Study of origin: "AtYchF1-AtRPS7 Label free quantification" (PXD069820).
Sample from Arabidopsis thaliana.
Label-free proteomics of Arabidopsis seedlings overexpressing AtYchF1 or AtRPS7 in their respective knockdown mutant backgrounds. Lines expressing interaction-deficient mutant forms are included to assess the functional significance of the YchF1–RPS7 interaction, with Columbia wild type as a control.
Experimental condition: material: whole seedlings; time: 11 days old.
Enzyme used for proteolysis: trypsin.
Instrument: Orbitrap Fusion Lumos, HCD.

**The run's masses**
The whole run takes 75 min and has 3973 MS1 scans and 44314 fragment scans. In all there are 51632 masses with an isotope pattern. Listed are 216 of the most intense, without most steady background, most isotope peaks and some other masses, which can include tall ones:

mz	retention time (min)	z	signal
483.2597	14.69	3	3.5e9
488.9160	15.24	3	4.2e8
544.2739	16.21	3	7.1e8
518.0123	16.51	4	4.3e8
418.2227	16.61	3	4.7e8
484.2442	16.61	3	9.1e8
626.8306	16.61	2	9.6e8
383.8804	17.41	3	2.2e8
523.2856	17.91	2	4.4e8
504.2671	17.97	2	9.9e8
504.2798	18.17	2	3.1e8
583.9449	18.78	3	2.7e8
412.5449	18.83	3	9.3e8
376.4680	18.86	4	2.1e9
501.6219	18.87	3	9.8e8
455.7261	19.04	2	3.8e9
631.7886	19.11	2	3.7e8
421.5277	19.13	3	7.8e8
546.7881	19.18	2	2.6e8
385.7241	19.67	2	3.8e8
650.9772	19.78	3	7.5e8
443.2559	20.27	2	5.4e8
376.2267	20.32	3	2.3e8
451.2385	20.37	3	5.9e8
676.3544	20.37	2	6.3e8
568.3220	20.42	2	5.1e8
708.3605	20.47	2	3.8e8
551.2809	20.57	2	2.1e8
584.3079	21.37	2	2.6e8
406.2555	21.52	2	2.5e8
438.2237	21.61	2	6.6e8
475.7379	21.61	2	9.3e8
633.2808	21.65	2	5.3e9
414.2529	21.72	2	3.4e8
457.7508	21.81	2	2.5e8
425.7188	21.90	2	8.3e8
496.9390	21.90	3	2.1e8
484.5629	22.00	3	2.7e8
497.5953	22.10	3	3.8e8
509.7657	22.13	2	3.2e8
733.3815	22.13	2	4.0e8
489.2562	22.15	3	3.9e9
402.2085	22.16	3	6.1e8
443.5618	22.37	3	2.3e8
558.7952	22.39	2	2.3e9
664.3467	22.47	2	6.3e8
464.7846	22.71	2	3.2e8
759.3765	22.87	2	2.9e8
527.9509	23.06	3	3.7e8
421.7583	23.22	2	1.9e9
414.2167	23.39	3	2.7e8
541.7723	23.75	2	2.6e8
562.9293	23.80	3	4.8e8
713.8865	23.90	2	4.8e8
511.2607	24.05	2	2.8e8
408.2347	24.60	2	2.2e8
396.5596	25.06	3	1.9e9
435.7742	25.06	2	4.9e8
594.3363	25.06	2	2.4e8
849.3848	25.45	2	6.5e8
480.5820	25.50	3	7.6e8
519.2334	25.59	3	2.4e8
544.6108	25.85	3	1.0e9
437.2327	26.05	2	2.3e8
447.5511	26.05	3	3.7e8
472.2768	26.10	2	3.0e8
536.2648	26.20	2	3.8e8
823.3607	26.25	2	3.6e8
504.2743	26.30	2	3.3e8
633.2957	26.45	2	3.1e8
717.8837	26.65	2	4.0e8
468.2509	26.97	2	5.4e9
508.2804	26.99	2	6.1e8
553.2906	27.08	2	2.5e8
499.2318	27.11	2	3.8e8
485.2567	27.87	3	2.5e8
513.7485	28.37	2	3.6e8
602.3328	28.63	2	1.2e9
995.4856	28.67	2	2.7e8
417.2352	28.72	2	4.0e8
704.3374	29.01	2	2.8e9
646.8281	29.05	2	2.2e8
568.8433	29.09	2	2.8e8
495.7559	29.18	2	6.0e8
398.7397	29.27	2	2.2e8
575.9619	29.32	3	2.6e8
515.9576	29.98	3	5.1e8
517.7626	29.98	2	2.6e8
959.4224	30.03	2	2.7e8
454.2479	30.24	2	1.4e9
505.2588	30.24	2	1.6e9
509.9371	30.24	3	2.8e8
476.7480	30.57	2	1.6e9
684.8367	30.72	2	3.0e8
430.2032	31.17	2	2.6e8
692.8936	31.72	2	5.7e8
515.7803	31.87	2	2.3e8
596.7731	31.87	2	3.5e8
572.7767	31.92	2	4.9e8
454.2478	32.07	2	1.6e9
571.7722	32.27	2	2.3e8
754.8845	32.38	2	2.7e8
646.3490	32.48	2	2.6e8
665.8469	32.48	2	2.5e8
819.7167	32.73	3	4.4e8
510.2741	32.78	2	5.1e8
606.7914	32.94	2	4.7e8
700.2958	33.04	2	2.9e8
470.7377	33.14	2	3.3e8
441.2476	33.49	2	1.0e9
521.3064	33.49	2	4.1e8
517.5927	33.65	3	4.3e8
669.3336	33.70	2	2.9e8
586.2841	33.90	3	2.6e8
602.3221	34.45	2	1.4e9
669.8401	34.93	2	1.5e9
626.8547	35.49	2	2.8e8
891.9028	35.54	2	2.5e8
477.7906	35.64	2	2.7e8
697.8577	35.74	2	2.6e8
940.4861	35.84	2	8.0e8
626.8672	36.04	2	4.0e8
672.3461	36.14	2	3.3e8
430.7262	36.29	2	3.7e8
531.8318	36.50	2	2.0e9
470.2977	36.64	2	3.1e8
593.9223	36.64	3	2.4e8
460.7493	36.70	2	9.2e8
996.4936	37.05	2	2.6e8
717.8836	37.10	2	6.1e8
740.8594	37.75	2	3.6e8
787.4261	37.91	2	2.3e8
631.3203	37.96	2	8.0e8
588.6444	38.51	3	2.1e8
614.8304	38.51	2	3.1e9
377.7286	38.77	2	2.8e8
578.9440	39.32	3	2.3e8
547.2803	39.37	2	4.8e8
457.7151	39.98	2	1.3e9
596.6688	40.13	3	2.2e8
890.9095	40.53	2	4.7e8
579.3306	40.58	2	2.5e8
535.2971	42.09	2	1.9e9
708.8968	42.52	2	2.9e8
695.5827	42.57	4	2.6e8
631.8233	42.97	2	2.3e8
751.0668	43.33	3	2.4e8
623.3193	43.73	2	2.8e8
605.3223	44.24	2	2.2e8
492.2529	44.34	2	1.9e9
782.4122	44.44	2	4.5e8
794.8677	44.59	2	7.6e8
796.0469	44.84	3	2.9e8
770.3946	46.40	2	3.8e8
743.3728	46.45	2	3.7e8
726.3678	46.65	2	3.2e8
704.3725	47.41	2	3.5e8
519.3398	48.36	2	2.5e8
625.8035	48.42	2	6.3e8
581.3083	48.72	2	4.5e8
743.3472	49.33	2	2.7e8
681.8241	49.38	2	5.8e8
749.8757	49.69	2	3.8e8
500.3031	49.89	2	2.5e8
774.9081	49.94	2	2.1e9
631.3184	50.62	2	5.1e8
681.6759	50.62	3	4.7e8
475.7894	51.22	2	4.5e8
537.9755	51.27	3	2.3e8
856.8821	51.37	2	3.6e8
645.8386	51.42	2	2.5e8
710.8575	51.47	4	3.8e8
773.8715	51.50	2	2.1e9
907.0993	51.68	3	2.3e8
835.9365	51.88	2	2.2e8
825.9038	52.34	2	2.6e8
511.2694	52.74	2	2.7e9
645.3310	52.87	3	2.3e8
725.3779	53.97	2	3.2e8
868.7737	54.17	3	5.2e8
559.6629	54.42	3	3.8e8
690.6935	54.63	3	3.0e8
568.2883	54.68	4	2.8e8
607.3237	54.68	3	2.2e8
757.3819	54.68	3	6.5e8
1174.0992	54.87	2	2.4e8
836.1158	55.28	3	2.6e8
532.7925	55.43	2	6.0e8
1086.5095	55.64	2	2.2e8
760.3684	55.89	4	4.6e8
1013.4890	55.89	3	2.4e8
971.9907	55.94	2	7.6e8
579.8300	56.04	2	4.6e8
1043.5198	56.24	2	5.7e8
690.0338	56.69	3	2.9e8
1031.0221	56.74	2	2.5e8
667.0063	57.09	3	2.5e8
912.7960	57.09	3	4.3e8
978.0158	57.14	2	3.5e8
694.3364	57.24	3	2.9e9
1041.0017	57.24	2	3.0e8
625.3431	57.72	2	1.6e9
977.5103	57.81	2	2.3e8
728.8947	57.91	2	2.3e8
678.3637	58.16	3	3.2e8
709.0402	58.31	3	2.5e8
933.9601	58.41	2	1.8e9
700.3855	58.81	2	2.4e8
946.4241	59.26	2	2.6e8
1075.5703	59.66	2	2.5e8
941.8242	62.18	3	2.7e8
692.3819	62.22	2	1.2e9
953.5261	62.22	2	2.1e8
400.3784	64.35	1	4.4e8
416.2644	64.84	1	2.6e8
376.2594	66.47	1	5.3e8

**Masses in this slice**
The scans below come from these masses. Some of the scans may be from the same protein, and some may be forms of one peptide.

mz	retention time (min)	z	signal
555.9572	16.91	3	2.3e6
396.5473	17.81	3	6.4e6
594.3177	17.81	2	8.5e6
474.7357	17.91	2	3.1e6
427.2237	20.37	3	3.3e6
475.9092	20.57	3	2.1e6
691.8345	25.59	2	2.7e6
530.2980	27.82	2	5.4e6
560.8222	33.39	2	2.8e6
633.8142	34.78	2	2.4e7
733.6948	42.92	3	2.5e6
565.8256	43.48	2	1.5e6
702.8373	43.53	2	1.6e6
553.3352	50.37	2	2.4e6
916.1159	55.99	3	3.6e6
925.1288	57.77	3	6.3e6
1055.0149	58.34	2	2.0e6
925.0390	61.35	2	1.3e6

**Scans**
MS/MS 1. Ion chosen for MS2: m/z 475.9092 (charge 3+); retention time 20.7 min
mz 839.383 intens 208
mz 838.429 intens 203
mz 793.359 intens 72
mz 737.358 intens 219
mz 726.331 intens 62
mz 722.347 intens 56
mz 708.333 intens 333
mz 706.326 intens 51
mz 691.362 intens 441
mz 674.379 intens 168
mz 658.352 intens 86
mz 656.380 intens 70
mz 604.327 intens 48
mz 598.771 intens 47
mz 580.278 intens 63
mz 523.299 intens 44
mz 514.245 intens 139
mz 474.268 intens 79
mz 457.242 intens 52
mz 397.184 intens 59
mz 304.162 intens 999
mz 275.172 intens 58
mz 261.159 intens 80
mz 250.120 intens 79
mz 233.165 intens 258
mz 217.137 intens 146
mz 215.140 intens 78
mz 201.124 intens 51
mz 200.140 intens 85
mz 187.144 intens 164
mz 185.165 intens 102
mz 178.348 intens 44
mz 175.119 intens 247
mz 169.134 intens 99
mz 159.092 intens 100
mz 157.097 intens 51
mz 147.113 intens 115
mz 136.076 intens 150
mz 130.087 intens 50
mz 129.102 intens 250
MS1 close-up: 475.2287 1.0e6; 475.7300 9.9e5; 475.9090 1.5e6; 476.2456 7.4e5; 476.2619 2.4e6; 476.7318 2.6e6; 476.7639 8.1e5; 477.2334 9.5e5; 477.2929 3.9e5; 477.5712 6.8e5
Likeliest peptide: IVWPGTHDSATNK
Match confidence: 0.90
Also possible: -
Peak labels: 129.10 y1-H2O; 130.09 y1-NH3; 147.11 y1; 159.09 immonium W; 185.17 a2; 261.16 y2; 514.25 y10^2; 598.77 y11-NH3^2

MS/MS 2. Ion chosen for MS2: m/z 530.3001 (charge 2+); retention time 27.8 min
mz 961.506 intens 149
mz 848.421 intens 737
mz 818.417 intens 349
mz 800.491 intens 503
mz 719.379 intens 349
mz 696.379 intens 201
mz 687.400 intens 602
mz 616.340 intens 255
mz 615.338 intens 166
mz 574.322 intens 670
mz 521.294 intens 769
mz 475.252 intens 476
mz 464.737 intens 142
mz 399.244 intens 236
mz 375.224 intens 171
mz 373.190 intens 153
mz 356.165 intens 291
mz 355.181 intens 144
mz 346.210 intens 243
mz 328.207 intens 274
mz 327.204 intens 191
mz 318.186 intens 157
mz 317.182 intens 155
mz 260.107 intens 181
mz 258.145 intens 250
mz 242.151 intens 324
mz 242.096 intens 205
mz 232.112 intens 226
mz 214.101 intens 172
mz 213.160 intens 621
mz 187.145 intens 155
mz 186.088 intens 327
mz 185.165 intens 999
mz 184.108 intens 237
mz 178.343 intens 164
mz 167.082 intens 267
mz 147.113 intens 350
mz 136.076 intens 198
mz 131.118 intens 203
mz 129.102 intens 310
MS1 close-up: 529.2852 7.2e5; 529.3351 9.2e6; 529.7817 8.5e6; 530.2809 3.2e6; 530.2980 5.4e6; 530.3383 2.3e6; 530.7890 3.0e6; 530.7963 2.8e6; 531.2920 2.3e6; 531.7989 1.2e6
Likeliest peptide: QMLLVEAQK
Match confidence: 0.99
Also possible: -
Peak labels: 129.10 y1-H2O; 147.11 y1; 185.17 int LV-CO; 213.16 int LV; 232.11 a2; 242.10 b2-H2O; 258.15 y2-NH3; 260.11 b2; 346.21 y3; 355.18 b3-H2O; 356.17 b3-NH3; 373.19 b3; 475.25 y4; 521.29 prec-H2O^2; 574.32 y5; 687.40 y6; 696.38 b6-H2O; 800.49 y7

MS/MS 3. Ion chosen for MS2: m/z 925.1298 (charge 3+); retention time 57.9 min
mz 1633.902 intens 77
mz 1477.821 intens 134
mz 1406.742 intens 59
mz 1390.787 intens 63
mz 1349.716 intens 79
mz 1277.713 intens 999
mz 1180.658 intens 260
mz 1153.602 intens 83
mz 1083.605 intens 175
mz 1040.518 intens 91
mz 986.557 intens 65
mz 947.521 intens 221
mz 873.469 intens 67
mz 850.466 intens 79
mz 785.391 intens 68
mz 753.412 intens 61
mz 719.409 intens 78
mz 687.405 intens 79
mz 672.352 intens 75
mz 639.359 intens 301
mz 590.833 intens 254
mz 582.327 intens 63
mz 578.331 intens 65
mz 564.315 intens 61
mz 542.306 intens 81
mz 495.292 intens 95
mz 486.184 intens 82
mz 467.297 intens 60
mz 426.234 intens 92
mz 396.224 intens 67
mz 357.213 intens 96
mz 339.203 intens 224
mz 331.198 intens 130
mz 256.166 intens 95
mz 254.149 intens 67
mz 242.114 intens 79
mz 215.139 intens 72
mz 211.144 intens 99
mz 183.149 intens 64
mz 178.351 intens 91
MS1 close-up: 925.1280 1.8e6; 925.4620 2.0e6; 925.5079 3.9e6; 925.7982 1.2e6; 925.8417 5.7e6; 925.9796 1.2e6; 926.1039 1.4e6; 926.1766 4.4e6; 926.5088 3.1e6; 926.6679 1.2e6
Likeliest peptide: (+42.01)-AQEDVTAVATNGAGPVETHLVFTEFK
Match confidence: 0.60
Also possible: -
Peak labels: 242.11 b2; 486.18 b4; 1349.72 y11
Probably co-isolated: AALTSLDMPLQGVSLPPPLADKVEPSK, 3+, precursor 925.51. Ions: 256.17 b3; 331.20 y3; 357.21 b4; 672.35 b7; 687.41 y6; 873.47 y8; 986.56 y9; 1083.61 y10; 1180.66 y11; 1277.71 y12; 1390.79 y13; 1477.82 y14

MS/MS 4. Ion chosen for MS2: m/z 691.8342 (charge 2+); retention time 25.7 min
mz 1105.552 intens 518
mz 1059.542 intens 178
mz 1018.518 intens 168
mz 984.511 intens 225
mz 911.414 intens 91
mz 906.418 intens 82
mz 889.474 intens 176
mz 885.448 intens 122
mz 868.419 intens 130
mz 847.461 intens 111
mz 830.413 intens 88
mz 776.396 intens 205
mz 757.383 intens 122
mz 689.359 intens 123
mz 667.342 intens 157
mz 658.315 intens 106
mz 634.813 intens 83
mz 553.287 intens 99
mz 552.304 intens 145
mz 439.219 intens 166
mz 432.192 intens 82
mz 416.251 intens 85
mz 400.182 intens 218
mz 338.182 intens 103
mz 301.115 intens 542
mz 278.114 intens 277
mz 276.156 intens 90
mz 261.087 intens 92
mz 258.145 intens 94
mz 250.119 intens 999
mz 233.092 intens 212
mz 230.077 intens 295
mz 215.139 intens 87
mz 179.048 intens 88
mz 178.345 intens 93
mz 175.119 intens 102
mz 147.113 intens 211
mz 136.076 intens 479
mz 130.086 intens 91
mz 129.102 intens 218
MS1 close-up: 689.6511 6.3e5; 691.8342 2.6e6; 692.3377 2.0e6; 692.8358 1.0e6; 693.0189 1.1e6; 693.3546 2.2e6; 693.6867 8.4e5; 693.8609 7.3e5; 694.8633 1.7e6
Likeliest peptide: NYSELSHLYEK
Match confidence: 0.99
Also possible: -
Peak labels: 129.10 y1-H2O; 130.09 y1-NH3; 136.08 immonium Y; 147.11 y1; 250.12 a2; 258.15 y2-H2O; 261.09 b2-NH3; 276.16 y2; 278.11 b2; 338.18 int LSH; 439.22 y3; 552.30 y4; 553.29 y9^2; 634.81 y10^2; 689.36 y5; 776.40 y6; 889.47 y7; 1018.52 y8; 1105.55 y9

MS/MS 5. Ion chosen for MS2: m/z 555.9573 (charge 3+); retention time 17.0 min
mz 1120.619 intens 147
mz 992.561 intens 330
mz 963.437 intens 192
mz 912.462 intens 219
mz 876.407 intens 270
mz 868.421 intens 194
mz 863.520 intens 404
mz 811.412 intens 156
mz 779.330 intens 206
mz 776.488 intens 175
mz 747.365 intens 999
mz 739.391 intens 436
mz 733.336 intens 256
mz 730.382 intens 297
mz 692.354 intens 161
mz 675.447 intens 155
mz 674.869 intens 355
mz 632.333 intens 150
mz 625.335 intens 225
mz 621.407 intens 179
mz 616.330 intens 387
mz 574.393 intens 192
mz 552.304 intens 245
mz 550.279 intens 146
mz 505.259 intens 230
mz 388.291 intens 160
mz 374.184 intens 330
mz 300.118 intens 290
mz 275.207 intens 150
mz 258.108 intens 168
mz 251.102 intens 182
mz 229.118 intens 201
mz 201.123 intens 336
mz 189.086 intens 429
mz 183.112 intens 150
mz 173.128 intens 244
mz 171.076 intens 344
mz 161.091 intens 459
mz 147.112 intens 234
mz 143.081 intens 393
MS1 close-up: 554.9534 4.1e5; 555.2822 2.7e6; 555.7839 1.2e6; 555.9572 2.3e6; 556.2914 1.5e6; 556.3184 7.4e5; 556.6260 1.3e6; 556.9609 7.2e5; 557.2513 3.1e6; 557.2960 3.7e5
Likeliest peptide: STEVEQESTTSVLKK
Match confidence: 0.99
Also possible: -
Peak labels: 147.11 y1; 161.09 a2; 171.08 b2-H2O; 189.09 b2; 201.12 int EV-CO; 229.12 int EV; 258.11 int EQ; 275.21 y2; 300.12 b3-H2O; 388.29 y3; 550.28 prec-NH3^3; 552.30 y10-NH3^2; 574.39 y5; 616.33 y11-H2O^2; 625.34 y11^2; 674.87 y12^2; 730.38 y13-H2O^2; 739.39 y13^2; 776.49 y7; 863.52 y8; 992.56 y9; 1120.62 y10

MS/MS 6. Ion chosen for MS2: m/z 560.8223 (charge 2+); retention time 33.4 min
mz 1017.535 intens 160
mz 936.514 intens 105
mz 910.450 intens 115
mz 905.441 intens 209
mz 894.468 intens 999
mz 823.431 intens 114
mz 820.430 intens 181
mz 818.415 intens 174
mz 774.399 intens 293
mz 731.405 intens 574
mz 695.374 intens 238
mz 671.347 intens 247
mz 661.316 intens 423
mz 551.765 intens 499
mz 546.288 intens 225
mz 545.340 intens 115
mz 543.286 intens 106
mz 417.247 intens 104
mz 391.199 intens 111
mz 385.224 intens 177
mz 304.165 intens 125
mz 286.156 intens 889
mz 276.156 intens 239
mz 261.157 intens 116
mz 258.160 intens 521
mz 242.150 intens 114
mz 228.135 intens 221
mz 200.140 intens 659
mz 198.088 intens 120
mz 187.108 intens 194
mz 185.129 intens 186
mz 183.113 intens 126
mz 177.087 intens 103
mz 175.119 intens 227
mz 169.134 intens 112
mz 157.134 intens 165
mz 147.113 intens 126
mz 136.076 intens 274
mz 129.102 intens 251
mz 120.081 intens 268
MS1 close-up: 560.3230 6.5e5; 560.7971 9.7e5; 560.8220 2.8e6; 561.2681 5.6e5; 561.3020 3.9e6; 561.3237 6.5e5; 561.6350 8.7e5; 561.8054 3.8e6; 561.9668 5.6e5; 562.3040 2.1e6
Likeliest peptide: LALQYSLANK
Match confidence: 0.90
Also possible: -
Peak labels: 129.10 y1-H2O; 136.08 immonium Y; 147.11 y1; 157.13 a2; 185.13 b2; 261.16 y2; 695.37 y6; 823.43 y7; 936.51 y8
Probably co-isolated: QSMLDEIER, 2+, precursor 560.77. Ions: 175.12 y1; 304.17 y2; 417.25 y3; 546.29 y4; 661.32 y5; 774.40 y6; 905.44 y7

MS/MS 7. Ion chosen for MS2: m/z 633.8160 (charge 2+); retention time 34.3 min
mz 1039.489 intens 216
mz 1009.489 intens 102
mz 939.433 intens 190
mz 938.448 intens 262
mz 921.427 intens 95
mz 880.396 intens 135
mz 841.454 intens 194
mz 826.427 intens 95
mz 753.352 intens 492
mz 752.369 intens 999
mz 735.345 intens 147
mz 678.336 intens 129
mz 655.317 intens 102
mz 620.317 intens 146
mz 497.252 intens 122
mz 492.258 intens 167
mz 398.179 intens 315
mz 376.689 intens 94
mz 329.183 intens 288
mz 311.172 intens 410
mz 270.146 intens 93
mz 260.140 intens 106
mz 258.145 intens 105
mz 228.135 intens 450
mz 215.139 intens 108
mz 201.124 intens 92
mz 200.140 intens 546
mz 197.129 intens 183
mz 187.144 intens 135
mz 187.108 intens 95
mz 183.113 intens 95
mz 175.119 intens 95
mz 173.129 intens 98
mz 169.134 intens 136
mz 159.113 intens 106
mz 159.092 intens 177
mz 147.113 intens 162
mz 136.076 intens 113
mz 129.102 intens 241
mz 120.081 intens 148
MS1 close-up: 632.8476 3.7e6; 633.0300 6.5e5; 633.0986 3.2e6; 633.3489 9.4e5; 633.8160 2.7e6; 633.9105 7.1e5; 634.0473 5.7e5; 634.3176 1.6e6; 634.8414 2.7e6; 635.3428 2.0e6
Likeliest peptide: NLTWPSGIHQN
Match confidence: 0.99
Also possible: -
Peak labels: 159.09 immonium W; 187.14 int LT-CO; 197.13 int LT-H2O; 200.14 a2; 215.14 int LT; 228.14 b2; 258.15 int SGI; 311.17 b3-H2O; 329.18 b3; 376.69 y7^2; 398.18 y3; 492.26 int PSGIH; 497.25 b4-H2O; 620.32 int PSGIHQ; 655.32 y6; 735.35 y7-NH3; 752.37 y7; 921.43 y8-NH3; 938.45 y8; 1039.49 y9

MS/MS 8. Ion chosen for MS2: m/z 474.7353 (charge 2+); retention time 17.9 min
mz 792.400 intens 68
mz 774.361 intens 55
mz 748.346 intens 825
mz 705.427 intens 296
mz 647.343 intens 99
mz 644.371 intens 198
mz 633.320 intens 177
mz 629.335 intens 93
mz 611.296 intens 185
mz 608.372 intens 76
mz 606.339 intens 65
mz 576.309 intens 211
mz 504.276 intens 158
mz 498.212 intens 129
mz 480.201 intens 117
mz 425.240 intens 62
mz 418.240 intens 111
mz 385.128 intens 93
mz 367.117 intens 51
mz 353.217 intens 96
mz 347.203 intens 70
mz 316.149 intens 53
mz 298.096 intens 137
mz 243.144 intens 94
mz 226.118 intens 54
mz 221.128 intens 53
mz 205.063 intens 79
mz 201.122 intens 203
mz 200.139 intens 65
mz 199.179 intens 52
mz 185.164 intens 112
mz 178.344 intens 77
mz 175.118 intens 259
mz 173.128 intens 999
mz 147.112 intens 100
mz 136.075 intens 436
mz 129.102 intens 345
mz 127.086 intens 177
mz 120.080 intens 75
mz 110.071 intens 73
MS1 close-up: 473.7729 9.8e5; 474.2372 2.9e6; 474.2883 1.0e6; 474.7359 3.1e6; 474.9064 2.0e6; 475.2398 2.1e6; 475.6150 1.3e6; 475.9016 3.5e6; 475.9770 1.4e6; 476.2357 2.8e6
Likeliest peptide: SIDESLER
Match confidence: 0.99
Also possible: -
Peak labels: 173.13 a2; 175.12 y1; 201.12 b2; 316.15 b3; 504.28 y4; 633.32 y5; 748.35 y6

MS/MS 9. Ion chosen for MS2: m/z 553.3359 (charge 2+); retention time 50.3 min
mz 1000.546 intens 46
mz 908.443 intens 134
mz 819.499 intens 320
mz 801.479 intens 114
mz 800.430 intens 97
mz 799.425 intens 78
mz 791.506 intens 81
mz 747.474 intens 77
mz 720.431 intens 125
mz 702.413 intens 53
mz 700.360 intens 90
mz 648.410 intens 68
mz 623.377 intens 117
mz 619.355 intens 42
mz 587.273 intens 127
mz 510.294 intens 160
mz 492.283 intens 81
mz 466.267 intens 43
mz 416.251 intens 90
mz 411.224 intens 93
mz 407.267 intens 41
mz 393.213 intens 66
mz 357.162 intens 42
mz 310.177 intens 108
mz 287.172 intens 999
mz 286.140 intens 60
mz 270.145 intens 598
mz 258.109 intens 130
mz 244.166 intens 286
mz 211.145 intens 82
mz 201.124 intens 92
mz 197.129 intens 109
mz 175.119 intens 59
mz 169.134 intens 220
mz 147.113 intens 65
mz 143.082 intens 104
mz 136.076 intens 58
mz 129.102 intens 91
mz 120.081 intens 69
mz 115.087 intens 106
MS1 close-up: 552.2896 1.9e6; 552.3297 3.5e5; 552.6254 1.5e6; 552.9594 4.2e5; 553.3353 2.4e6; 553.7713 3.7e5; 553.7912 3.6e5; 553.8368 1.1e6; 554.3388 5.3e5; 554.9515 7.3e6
Likeliest peptide: GTSLVIQFIK
Match confidence: 0.90
Also possible: -
Peak labels: 120.08 immonium F; 129.10 y1-H2O; 147.11 y1; 407.27 y3; 648.41 y5; 747.47 y6

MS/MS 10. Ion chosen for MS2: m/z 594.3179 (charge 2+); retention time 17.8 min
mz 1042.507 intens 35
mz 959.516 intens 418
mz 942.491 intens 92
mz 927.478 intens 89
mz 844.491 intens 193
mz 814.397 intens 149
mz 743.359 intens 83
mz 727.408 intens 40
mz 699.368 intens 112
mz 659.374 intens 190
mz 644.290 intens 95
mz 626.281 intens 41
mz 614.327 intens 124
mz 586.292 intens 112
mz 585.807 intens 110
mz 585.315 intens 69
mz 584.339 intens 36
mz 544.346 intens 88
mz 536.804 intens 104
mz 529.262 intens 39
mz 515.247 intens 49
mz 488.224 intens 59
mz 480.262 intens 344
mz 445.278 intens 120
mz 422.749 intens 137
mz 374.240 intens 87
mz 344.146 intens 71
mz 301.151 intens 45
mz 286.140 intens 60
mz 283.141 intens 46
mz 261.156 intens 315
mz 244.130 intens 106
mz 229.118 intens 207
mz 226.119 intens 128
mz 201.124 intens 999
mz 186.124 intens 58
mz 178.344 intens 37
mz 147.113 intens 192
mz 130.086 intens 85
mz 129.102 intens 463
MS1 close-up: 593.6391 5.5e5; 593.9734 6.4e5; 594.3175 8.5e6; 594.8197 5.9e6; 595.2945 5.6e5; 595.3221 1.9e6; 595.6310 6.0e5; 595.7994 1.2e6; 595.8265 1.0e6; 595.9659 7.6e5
Likeliest peptide: DIDGKDVALNK
Match confidence: 0.99
Also possible: -
Peak labels: 129.10 y1-H2O; 130.09 y1-NH3; 147.11 y1; 186.12 int GK; 201.12 a2; 229.12 b2; 244.13 y2-NH3; 261.16 y2; 286.14 int IDG; 301.15 int DGK; 344.15 b3; 374.24 y3; 422.75 y8^2; 445.28 y4; 480.26 y9^2; 529.26 b5; 536.80 y10^2; 544.35 y5; 585.32 prec-H2O^2; 585.81 prec-NH3^2; 626.28 b6-H2O; 644.29 b6; 659.37 y6; 743.36 b7; 814.40 b8; 844.49 y8; 927.48 b9; 942.49 y9-NH3; 959.52 y9

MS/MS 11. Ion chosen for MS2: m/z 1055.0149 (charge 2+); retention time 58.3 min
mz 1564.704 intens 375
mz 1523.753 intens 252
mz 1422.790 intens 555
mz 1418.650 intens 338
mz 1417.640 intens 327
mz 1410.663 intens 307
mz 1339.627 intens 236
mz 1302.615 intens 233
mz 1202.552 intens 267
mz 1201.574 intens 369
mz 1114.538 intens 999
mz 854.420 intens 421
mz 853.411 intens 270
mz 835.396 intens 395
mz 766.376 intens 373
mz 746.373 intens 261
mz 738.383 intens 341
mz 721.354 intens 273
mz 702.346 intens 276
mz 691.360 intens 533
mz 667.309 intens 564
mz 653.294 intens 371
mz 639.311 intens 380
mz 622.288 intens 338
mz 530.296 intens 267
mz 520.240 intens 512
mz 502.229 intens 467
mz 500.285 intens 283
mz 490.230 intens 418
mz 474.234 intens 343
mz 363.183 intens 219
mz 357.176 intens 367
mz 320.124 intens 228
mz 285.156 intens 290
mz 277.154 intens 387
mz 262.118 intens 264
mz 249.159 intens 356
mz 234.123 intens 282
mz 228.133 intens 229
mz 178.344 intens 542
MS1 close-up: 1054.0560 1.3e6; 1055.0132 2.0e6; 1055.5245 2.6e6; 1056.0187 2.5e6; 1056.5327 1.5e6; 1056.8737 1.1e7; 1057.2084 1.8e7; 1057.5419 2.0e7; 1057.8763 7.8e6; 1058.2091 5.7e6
Likeliest peptide: LGINFFDTSPYYGGTLSEK
Match confidence: 0.90
Also possible: -
Peak labels: 285.16 int GIN; 363.18 y3; 691.36 y7; 854.42 y8; 1114.54 y10; 1201.57 y11; 1302.62 y12; 1417.64 y13; 1418.65 b12; 1564.70 y14

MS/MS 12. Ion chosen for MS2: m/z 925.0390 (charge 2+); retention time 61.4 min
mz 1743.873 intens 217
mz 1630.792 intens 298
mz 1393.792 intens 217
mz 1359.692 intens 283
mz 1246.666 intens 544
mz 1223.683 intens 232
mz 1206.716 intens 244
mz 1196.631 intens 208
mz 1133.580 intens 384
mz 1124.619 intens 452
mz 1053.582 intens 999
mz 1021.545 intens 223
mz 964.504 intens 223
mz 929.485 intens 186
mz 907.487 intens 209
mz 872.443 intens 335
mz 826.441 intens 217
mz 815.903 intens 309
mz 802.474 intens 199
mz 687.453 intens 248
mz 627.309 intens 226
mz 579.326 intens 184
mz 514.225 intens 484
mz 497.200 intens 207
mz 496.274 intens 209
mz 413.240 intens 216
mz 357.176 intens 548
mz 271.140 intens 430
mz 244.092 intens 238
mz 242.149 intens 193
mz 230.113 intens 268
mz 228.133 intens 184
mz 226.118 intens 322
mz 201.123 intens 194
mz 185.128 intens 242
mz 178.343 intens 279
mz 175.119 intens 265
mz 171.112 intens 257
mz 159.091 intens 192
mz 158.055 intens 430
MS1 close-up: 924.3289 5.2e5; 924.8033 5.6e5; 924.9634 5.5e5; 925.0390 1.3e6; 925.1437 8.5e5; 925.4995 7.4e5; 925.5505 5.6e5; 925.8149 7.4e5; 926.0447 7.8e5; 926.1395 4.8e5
Likeliest peptide: QTLLGLVAPPELVEELK
Match confidence: 0.90
Also possible: -
Peak labels: 230.11 b2; 496.27 b5-NH3; 1053.58 y9; 1124.62 y10; 1223.68 y11; 1393.79 y13

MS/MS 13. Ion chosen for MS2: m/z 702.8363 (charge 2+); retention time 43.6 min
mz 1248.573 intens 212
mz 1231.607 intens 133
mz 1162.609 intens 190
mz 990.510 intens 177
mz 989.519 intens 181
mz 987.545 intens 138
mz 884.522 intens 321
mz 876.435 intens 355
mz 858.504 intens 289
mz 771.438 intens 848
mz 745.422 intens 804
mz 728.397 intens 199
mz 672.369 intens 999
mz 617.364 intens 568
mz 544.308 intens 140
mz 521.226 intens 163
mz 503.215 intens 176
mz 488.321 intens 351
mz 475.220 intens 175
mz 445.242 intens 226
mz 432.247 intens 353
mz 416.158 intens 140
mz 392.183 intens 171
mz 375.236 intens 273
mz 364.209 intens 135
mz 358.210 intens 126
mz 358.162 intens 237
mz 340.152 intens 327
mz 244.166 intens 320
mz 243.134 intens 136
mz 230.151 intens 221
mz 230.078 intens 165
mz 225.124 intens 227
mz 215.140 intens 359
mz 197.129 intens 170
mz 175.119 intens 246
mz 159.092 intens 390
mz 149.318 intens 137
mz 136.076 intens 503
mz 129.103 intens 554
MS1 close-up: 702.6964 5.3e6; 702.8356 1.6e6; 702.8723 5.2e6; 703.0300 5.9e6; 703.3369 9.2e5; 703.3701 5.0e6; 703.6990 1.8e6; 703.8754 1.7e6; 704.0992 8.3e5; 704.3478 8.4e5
Likeliest peptide: DNWIDTDLPSTK
Match confidence: 0.90
Also possible: -
Peak labels: 129.10 y1-H2O; 159.09 immonium W; 230.08 b2; 230.15 y2-H2O; 416.16 b3; 432.25 y4; 876.44 y8; 989.52 y9
Probably co-isolated: ELDYLVGAVSNPK, 2+, precursor 702.87. Ions: 243.13 b2; 244.17 y2; 358.16 b3; 358.21 y3; 445.24 y4; 521.23 b4; 544.31 y5; 672.37 y7; 771.44 y8; 884.52 y9; 1162.61 y11

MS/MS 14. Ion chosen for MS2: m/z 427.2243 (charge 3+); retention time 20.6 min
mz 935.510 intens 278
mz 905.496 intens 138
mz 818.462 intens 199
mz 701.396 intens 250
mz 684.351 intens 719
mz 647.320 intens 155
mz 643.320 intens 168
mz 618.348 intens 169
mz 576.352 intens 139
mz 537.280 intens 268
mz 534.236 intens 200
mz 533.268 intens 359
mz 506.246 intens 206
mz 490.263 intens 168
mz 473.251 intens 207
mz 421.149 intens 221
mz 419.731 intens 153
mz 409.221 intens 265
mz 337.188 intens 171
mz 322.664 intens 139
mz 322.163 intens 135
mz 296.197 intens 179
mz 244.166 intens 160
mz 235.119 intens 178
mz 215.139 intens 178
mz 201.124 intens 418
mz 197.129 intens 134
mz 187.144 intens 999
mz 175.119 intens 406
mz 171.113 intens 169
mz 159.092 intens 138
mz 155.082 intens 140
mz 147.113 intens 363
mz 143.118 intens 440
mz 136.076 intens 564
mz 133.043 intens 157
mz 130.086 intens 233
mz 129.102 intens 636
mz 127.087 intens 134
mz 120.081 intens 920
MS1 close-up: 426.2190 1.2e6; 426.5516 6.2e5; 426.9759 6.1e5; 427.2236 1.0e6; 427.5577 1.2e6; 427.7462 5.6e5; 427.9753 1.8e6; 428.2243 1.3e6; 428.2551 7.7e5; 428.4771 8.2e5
Likeliest peptide: TIC(+57.02)SSIDKLDK
Match confidence: 0.99
Also possible: -
Peak labels: 129.10 y1-H2O; 130.09 y1-NH3; 133.04 immonium C(cam); 147.11 y1; 187.14 a2; 197.13 b2-H2O; 215.14 b2; 533.27 y9^2; 618.35 y5; 818.46 y7; 905.50 y8

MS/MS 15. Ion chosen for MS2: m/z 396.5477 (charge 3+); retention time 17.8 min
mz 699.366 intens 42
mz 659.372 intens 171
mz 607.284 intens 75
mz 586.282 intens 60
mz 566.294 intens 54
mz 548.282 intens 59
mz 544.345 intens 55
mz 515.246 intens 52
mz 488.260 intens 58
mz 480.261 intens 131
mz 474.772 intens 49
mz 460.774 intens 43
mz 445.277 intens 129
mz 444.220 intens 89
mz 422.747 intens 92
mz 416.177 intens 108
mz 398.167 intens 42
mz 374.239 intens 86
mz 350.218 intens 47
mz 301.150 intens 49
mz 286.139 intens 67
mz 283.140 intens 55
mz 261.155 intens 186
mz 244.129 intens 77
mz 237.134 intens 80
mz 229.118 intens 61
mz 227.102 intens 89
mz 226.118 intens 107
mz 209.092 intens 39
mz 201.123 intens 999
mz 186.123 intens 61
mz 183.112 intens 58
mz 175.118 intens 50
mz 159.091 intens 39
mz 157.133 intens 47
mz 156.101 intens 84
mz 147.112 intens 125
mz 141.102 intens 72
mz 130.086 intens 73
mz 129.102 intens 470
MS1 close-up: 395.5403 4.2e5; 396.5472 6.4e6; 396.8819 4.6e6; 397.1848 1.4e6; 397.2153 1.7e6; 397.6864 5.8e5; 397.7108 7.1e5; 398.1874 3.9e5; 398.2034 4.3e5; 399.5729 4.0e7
The same neutral mass as scan 10, in a different charge state and at about the same time. Recurring here: scan 10's y1, y2, y3, y4, y5, y6, y8^2 and y9^2.
Likeliest peptide: DIDGKDVALNK
Match confidence: 0.99
Also possible: -
Peak labels: 129.10 y1-H2O; 130.09 y1-NH3; 147.11 y1; 186.12 int GK; 201.12 a2; 229.12 b2; 244.13 y2-NH3; 261.16 y2; 286.14 int IDG; 301.15 int DGK; 374.24 y3; 416.18 int DGKD; 422.75 y8^2; 445.28 y4; 480.26 y9^2; 544.35 y5; 659.37 y6

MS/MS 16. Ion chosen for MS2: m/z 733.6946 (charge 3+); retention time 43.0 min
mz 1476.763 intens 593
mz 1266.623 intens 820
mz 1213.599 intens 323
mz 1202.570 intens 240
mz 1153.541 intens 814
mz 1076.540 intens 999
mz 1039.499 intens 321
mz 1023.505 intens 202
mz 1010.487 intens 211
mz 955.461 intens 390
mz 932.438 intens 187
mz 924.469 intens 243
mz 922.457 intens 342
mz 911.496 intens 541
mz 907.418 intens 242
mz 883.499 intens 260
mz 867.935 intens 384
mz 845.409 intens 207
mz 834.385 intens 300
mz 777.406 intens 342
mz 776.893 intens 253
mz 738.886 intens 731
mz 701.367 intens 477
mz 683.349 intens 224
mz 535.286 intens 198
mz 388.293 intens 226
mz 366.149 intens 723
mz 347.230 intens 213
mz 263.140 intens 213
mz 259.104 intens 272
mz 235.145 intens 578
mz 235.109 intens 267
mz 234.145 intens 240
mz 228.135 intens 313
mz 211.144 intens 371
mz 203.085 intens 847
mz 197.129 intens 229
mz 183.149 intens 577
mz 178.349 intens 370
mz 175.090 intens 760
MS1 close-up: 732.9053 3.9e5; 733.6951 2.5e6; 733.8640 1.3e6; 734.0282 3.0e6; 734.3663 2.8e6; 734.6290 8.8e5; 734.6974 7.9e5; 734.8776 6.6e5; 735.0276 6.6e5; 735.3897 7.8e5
Likeliest peptide: MAYVSGNPILNDEEYDKLK
Match confidence: 0.99
Also possible: -
Peak labels: 175.09 a2; 183.15 int PI-CO; 203.09 b2; 211.14 int PI; 228.14 int LN; 235.11 int AY; 235.15 int YV-CO; 259.10 int SGN; 263.14 int YV; 366.15 b3; 388.29 y3; 738.89 y12^2; 867.94 y15^2; 924.47 y7; 1039.50 y8; 1153.54 y9; 1266.62 y10; 1476.76 y12

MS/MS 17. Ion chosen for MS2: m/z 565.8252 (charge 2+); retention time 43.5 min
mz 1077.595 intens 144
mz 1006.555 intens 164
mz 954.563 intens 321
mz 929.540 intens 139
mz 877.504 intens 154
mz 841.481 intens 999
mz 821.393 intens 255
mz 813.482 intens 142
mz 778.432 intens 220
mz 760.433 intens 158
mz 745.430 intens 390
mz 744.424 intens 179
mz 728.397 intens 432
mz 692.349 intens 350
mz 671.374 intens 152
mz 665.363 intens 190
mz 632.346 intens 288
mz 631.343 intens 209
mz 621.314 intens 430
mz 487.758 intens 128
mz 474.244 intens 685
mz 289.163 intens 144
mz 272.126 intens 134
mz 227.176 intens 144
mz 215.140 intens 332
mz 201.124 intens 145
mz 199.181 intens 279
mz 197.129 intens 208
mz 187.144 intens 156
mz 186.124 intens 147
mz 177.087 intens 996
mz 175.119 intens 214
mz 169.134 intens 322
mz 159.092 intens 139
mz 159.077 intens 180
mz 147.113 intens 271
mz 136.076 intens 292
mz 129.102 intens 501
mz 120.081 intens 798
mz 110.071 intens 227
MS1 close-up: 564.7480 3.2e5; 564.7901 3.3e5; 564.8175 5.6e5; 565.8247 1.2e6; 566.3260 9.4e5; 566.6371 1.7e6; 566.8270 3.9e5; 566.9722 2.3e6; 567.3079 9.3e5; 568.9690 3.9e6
Likeliest peptide: GKSDVLAGIITG
Match confidence: 0.90
Also possible: -
Peak labels: 159.08 y2-H2O; 177.09 y2; 186.12 b2; 671.37 b7; 728.40 b8; 813.48 a9; 841.48 b9; 954.56 b10
Probably co-isolated: ILVDHSIVEAFGQGGR, 3+, precursor 566.64. Ions: 175.12 y1; 227.18 b2; 289.16 y3; 474.24 y5; 621.31 y6; 665.36 b6; 692.35 y7; 821.39 y8; 1006.56 b9; 1077.60 b10

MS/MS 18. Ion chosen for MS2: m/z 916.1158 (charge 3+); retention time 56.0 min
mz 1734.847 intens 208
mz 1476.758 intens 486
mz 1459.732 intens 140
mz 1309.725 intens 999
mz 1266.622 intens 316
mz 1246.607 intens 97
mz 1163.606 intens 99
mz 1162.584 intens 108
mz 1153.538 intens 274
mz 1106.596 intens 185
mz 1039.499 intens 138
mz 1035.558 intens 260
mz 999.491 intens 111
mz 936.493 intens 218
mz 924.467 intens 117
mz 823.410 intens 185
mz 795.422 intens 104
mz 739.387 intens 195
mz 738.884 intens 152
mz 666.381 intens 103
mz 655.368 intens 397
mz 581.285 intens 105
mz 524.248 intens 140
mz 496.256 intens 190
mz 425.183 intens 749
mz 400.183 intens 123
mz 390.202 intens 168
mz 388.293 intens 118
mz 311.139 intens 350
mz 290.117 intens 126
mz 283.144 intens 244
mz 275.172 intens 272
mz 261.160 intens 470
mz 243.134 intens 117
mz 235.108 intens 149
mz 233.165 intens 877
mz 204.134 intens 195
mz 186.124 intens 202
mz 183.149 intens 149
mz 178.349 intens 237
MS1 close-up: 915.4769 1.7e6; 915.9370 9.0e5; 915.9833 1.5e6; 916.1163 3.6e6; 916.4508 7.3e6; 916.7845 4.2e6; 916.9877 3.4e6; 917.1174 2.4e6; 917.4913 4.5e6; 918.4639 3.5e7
Compared with scan 16, this peptide measures about 547.26 Da heavier. The peaks in common include that scan's y3, y7, y8, y9, y10, y12 and y12^2.
Likeliest peptide: FLEASMAYVSGNPILNDEEYDKLK
Match confidence: 0.90
Also possible: -
Peak labels: 233.17 a2; 261.16 b2; 290.12 int ASM; 388.29 y3; 390.20 b3; 666.38 y5; 738.88 y12^2; 739.39 y12^2 M+1; 795.42 y6; 924.47 y7; 1039.50 y8; 1153.54 y9; 1266.62 y10; 1459.73 y12-NH3; 1476.76 y12; 1734.85 y15
Probably co-isolated: YFNVPFGHAAIELVAGK, 2+, precursor 916.99. Ions: 204.13 y2; 275.17 y3; 311.14 b2; 425.18 b3; 524.25 b4; 1309.73 y13

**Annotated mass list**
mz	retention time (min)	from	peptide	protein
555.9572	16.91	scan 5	STEVEQESTTSVLKK	HLB1
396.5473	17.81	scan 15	DIDGKDVALNK	GPX1
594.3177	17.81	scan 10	DIDGKDVALNK	GPX1
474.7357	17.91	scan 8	SIDESLER	LGALDH
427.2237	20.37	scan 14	TIC(+57.02)SSIDKLDK	At3g02760
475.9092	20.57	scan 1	IVWPGTHDSATNK	F20M13.250
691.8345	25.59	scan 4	NYSELSHLYEK	GPX1
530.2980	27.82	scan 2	QMLLVEAQK	At5g48480
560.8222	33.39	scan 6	LALQYSLANK	LGALDH
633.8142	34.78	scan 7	NLTWPSGIHQN	LGALDH
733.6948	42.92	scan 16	MAYVSGNPILNDEEYDKLK	PGRL1A
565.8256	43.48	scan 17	GKSDVLAGIITG	HLB1
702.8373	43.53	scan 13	DNWIDTDLPSTK	F20M13.250
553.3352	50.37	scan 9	GTSLVIQFIK	At3g02760
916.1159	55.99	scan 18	FLEASMAYVSGNPILNDEEYDKLK	PGRL1A
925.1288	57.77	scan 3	(+42.01)-AQEDVTAVATNGAGPVETHLVFTEFK (uncertain)	At5g48480, if the peptide is right
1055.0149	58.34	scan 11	LGINFFDTSPYYGGTLSEK	LGALDH
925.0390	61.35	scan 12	QTLLGLVAPPELVEELK	GWD1

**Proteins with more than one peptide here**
- Scans 1 and 13: 2 peptides of AT4g38690/F20M13_250 (F20M13.250, Q9SZP6). These scans cover residues 60-72 and 214-225 of its 318 residues.
- Scans 4, 10 and 15: 2 peptides of Phospholipid hydroperoxide glutathione peroxidase 1, chloroplastic (GPX1, P52032). These scans cover residues 86-96 and 117-127 of its 236 residues.
- Scans 5 and 17: 2 peptides of Protein HLB1 (HLB1, Q9FHY8). These scans cover residues 123-137 and 554-565 of its 565 residues.
- Scans 6, 7, 8 and 11: 4 peptides of L-galactose dehydrogenase (LGALDH, O81884). These scans cover residues 48-66, 105-112, 253-262 and 309-319 of its 319 residues.
- Scans 9 and 14: 2 peptides of Histidine--tRNA ligase, cytoplasmic (At3g02760, F4IYF8). These scans cover residues 381-390 and 621-631 of its 883 residues.
- Scans 16 and 18: 2 peptides of PGR5-like protein 1A, chloroplastic (PGRL1A, Q8H112). These scans cover residues 143-166 of its 324 residues.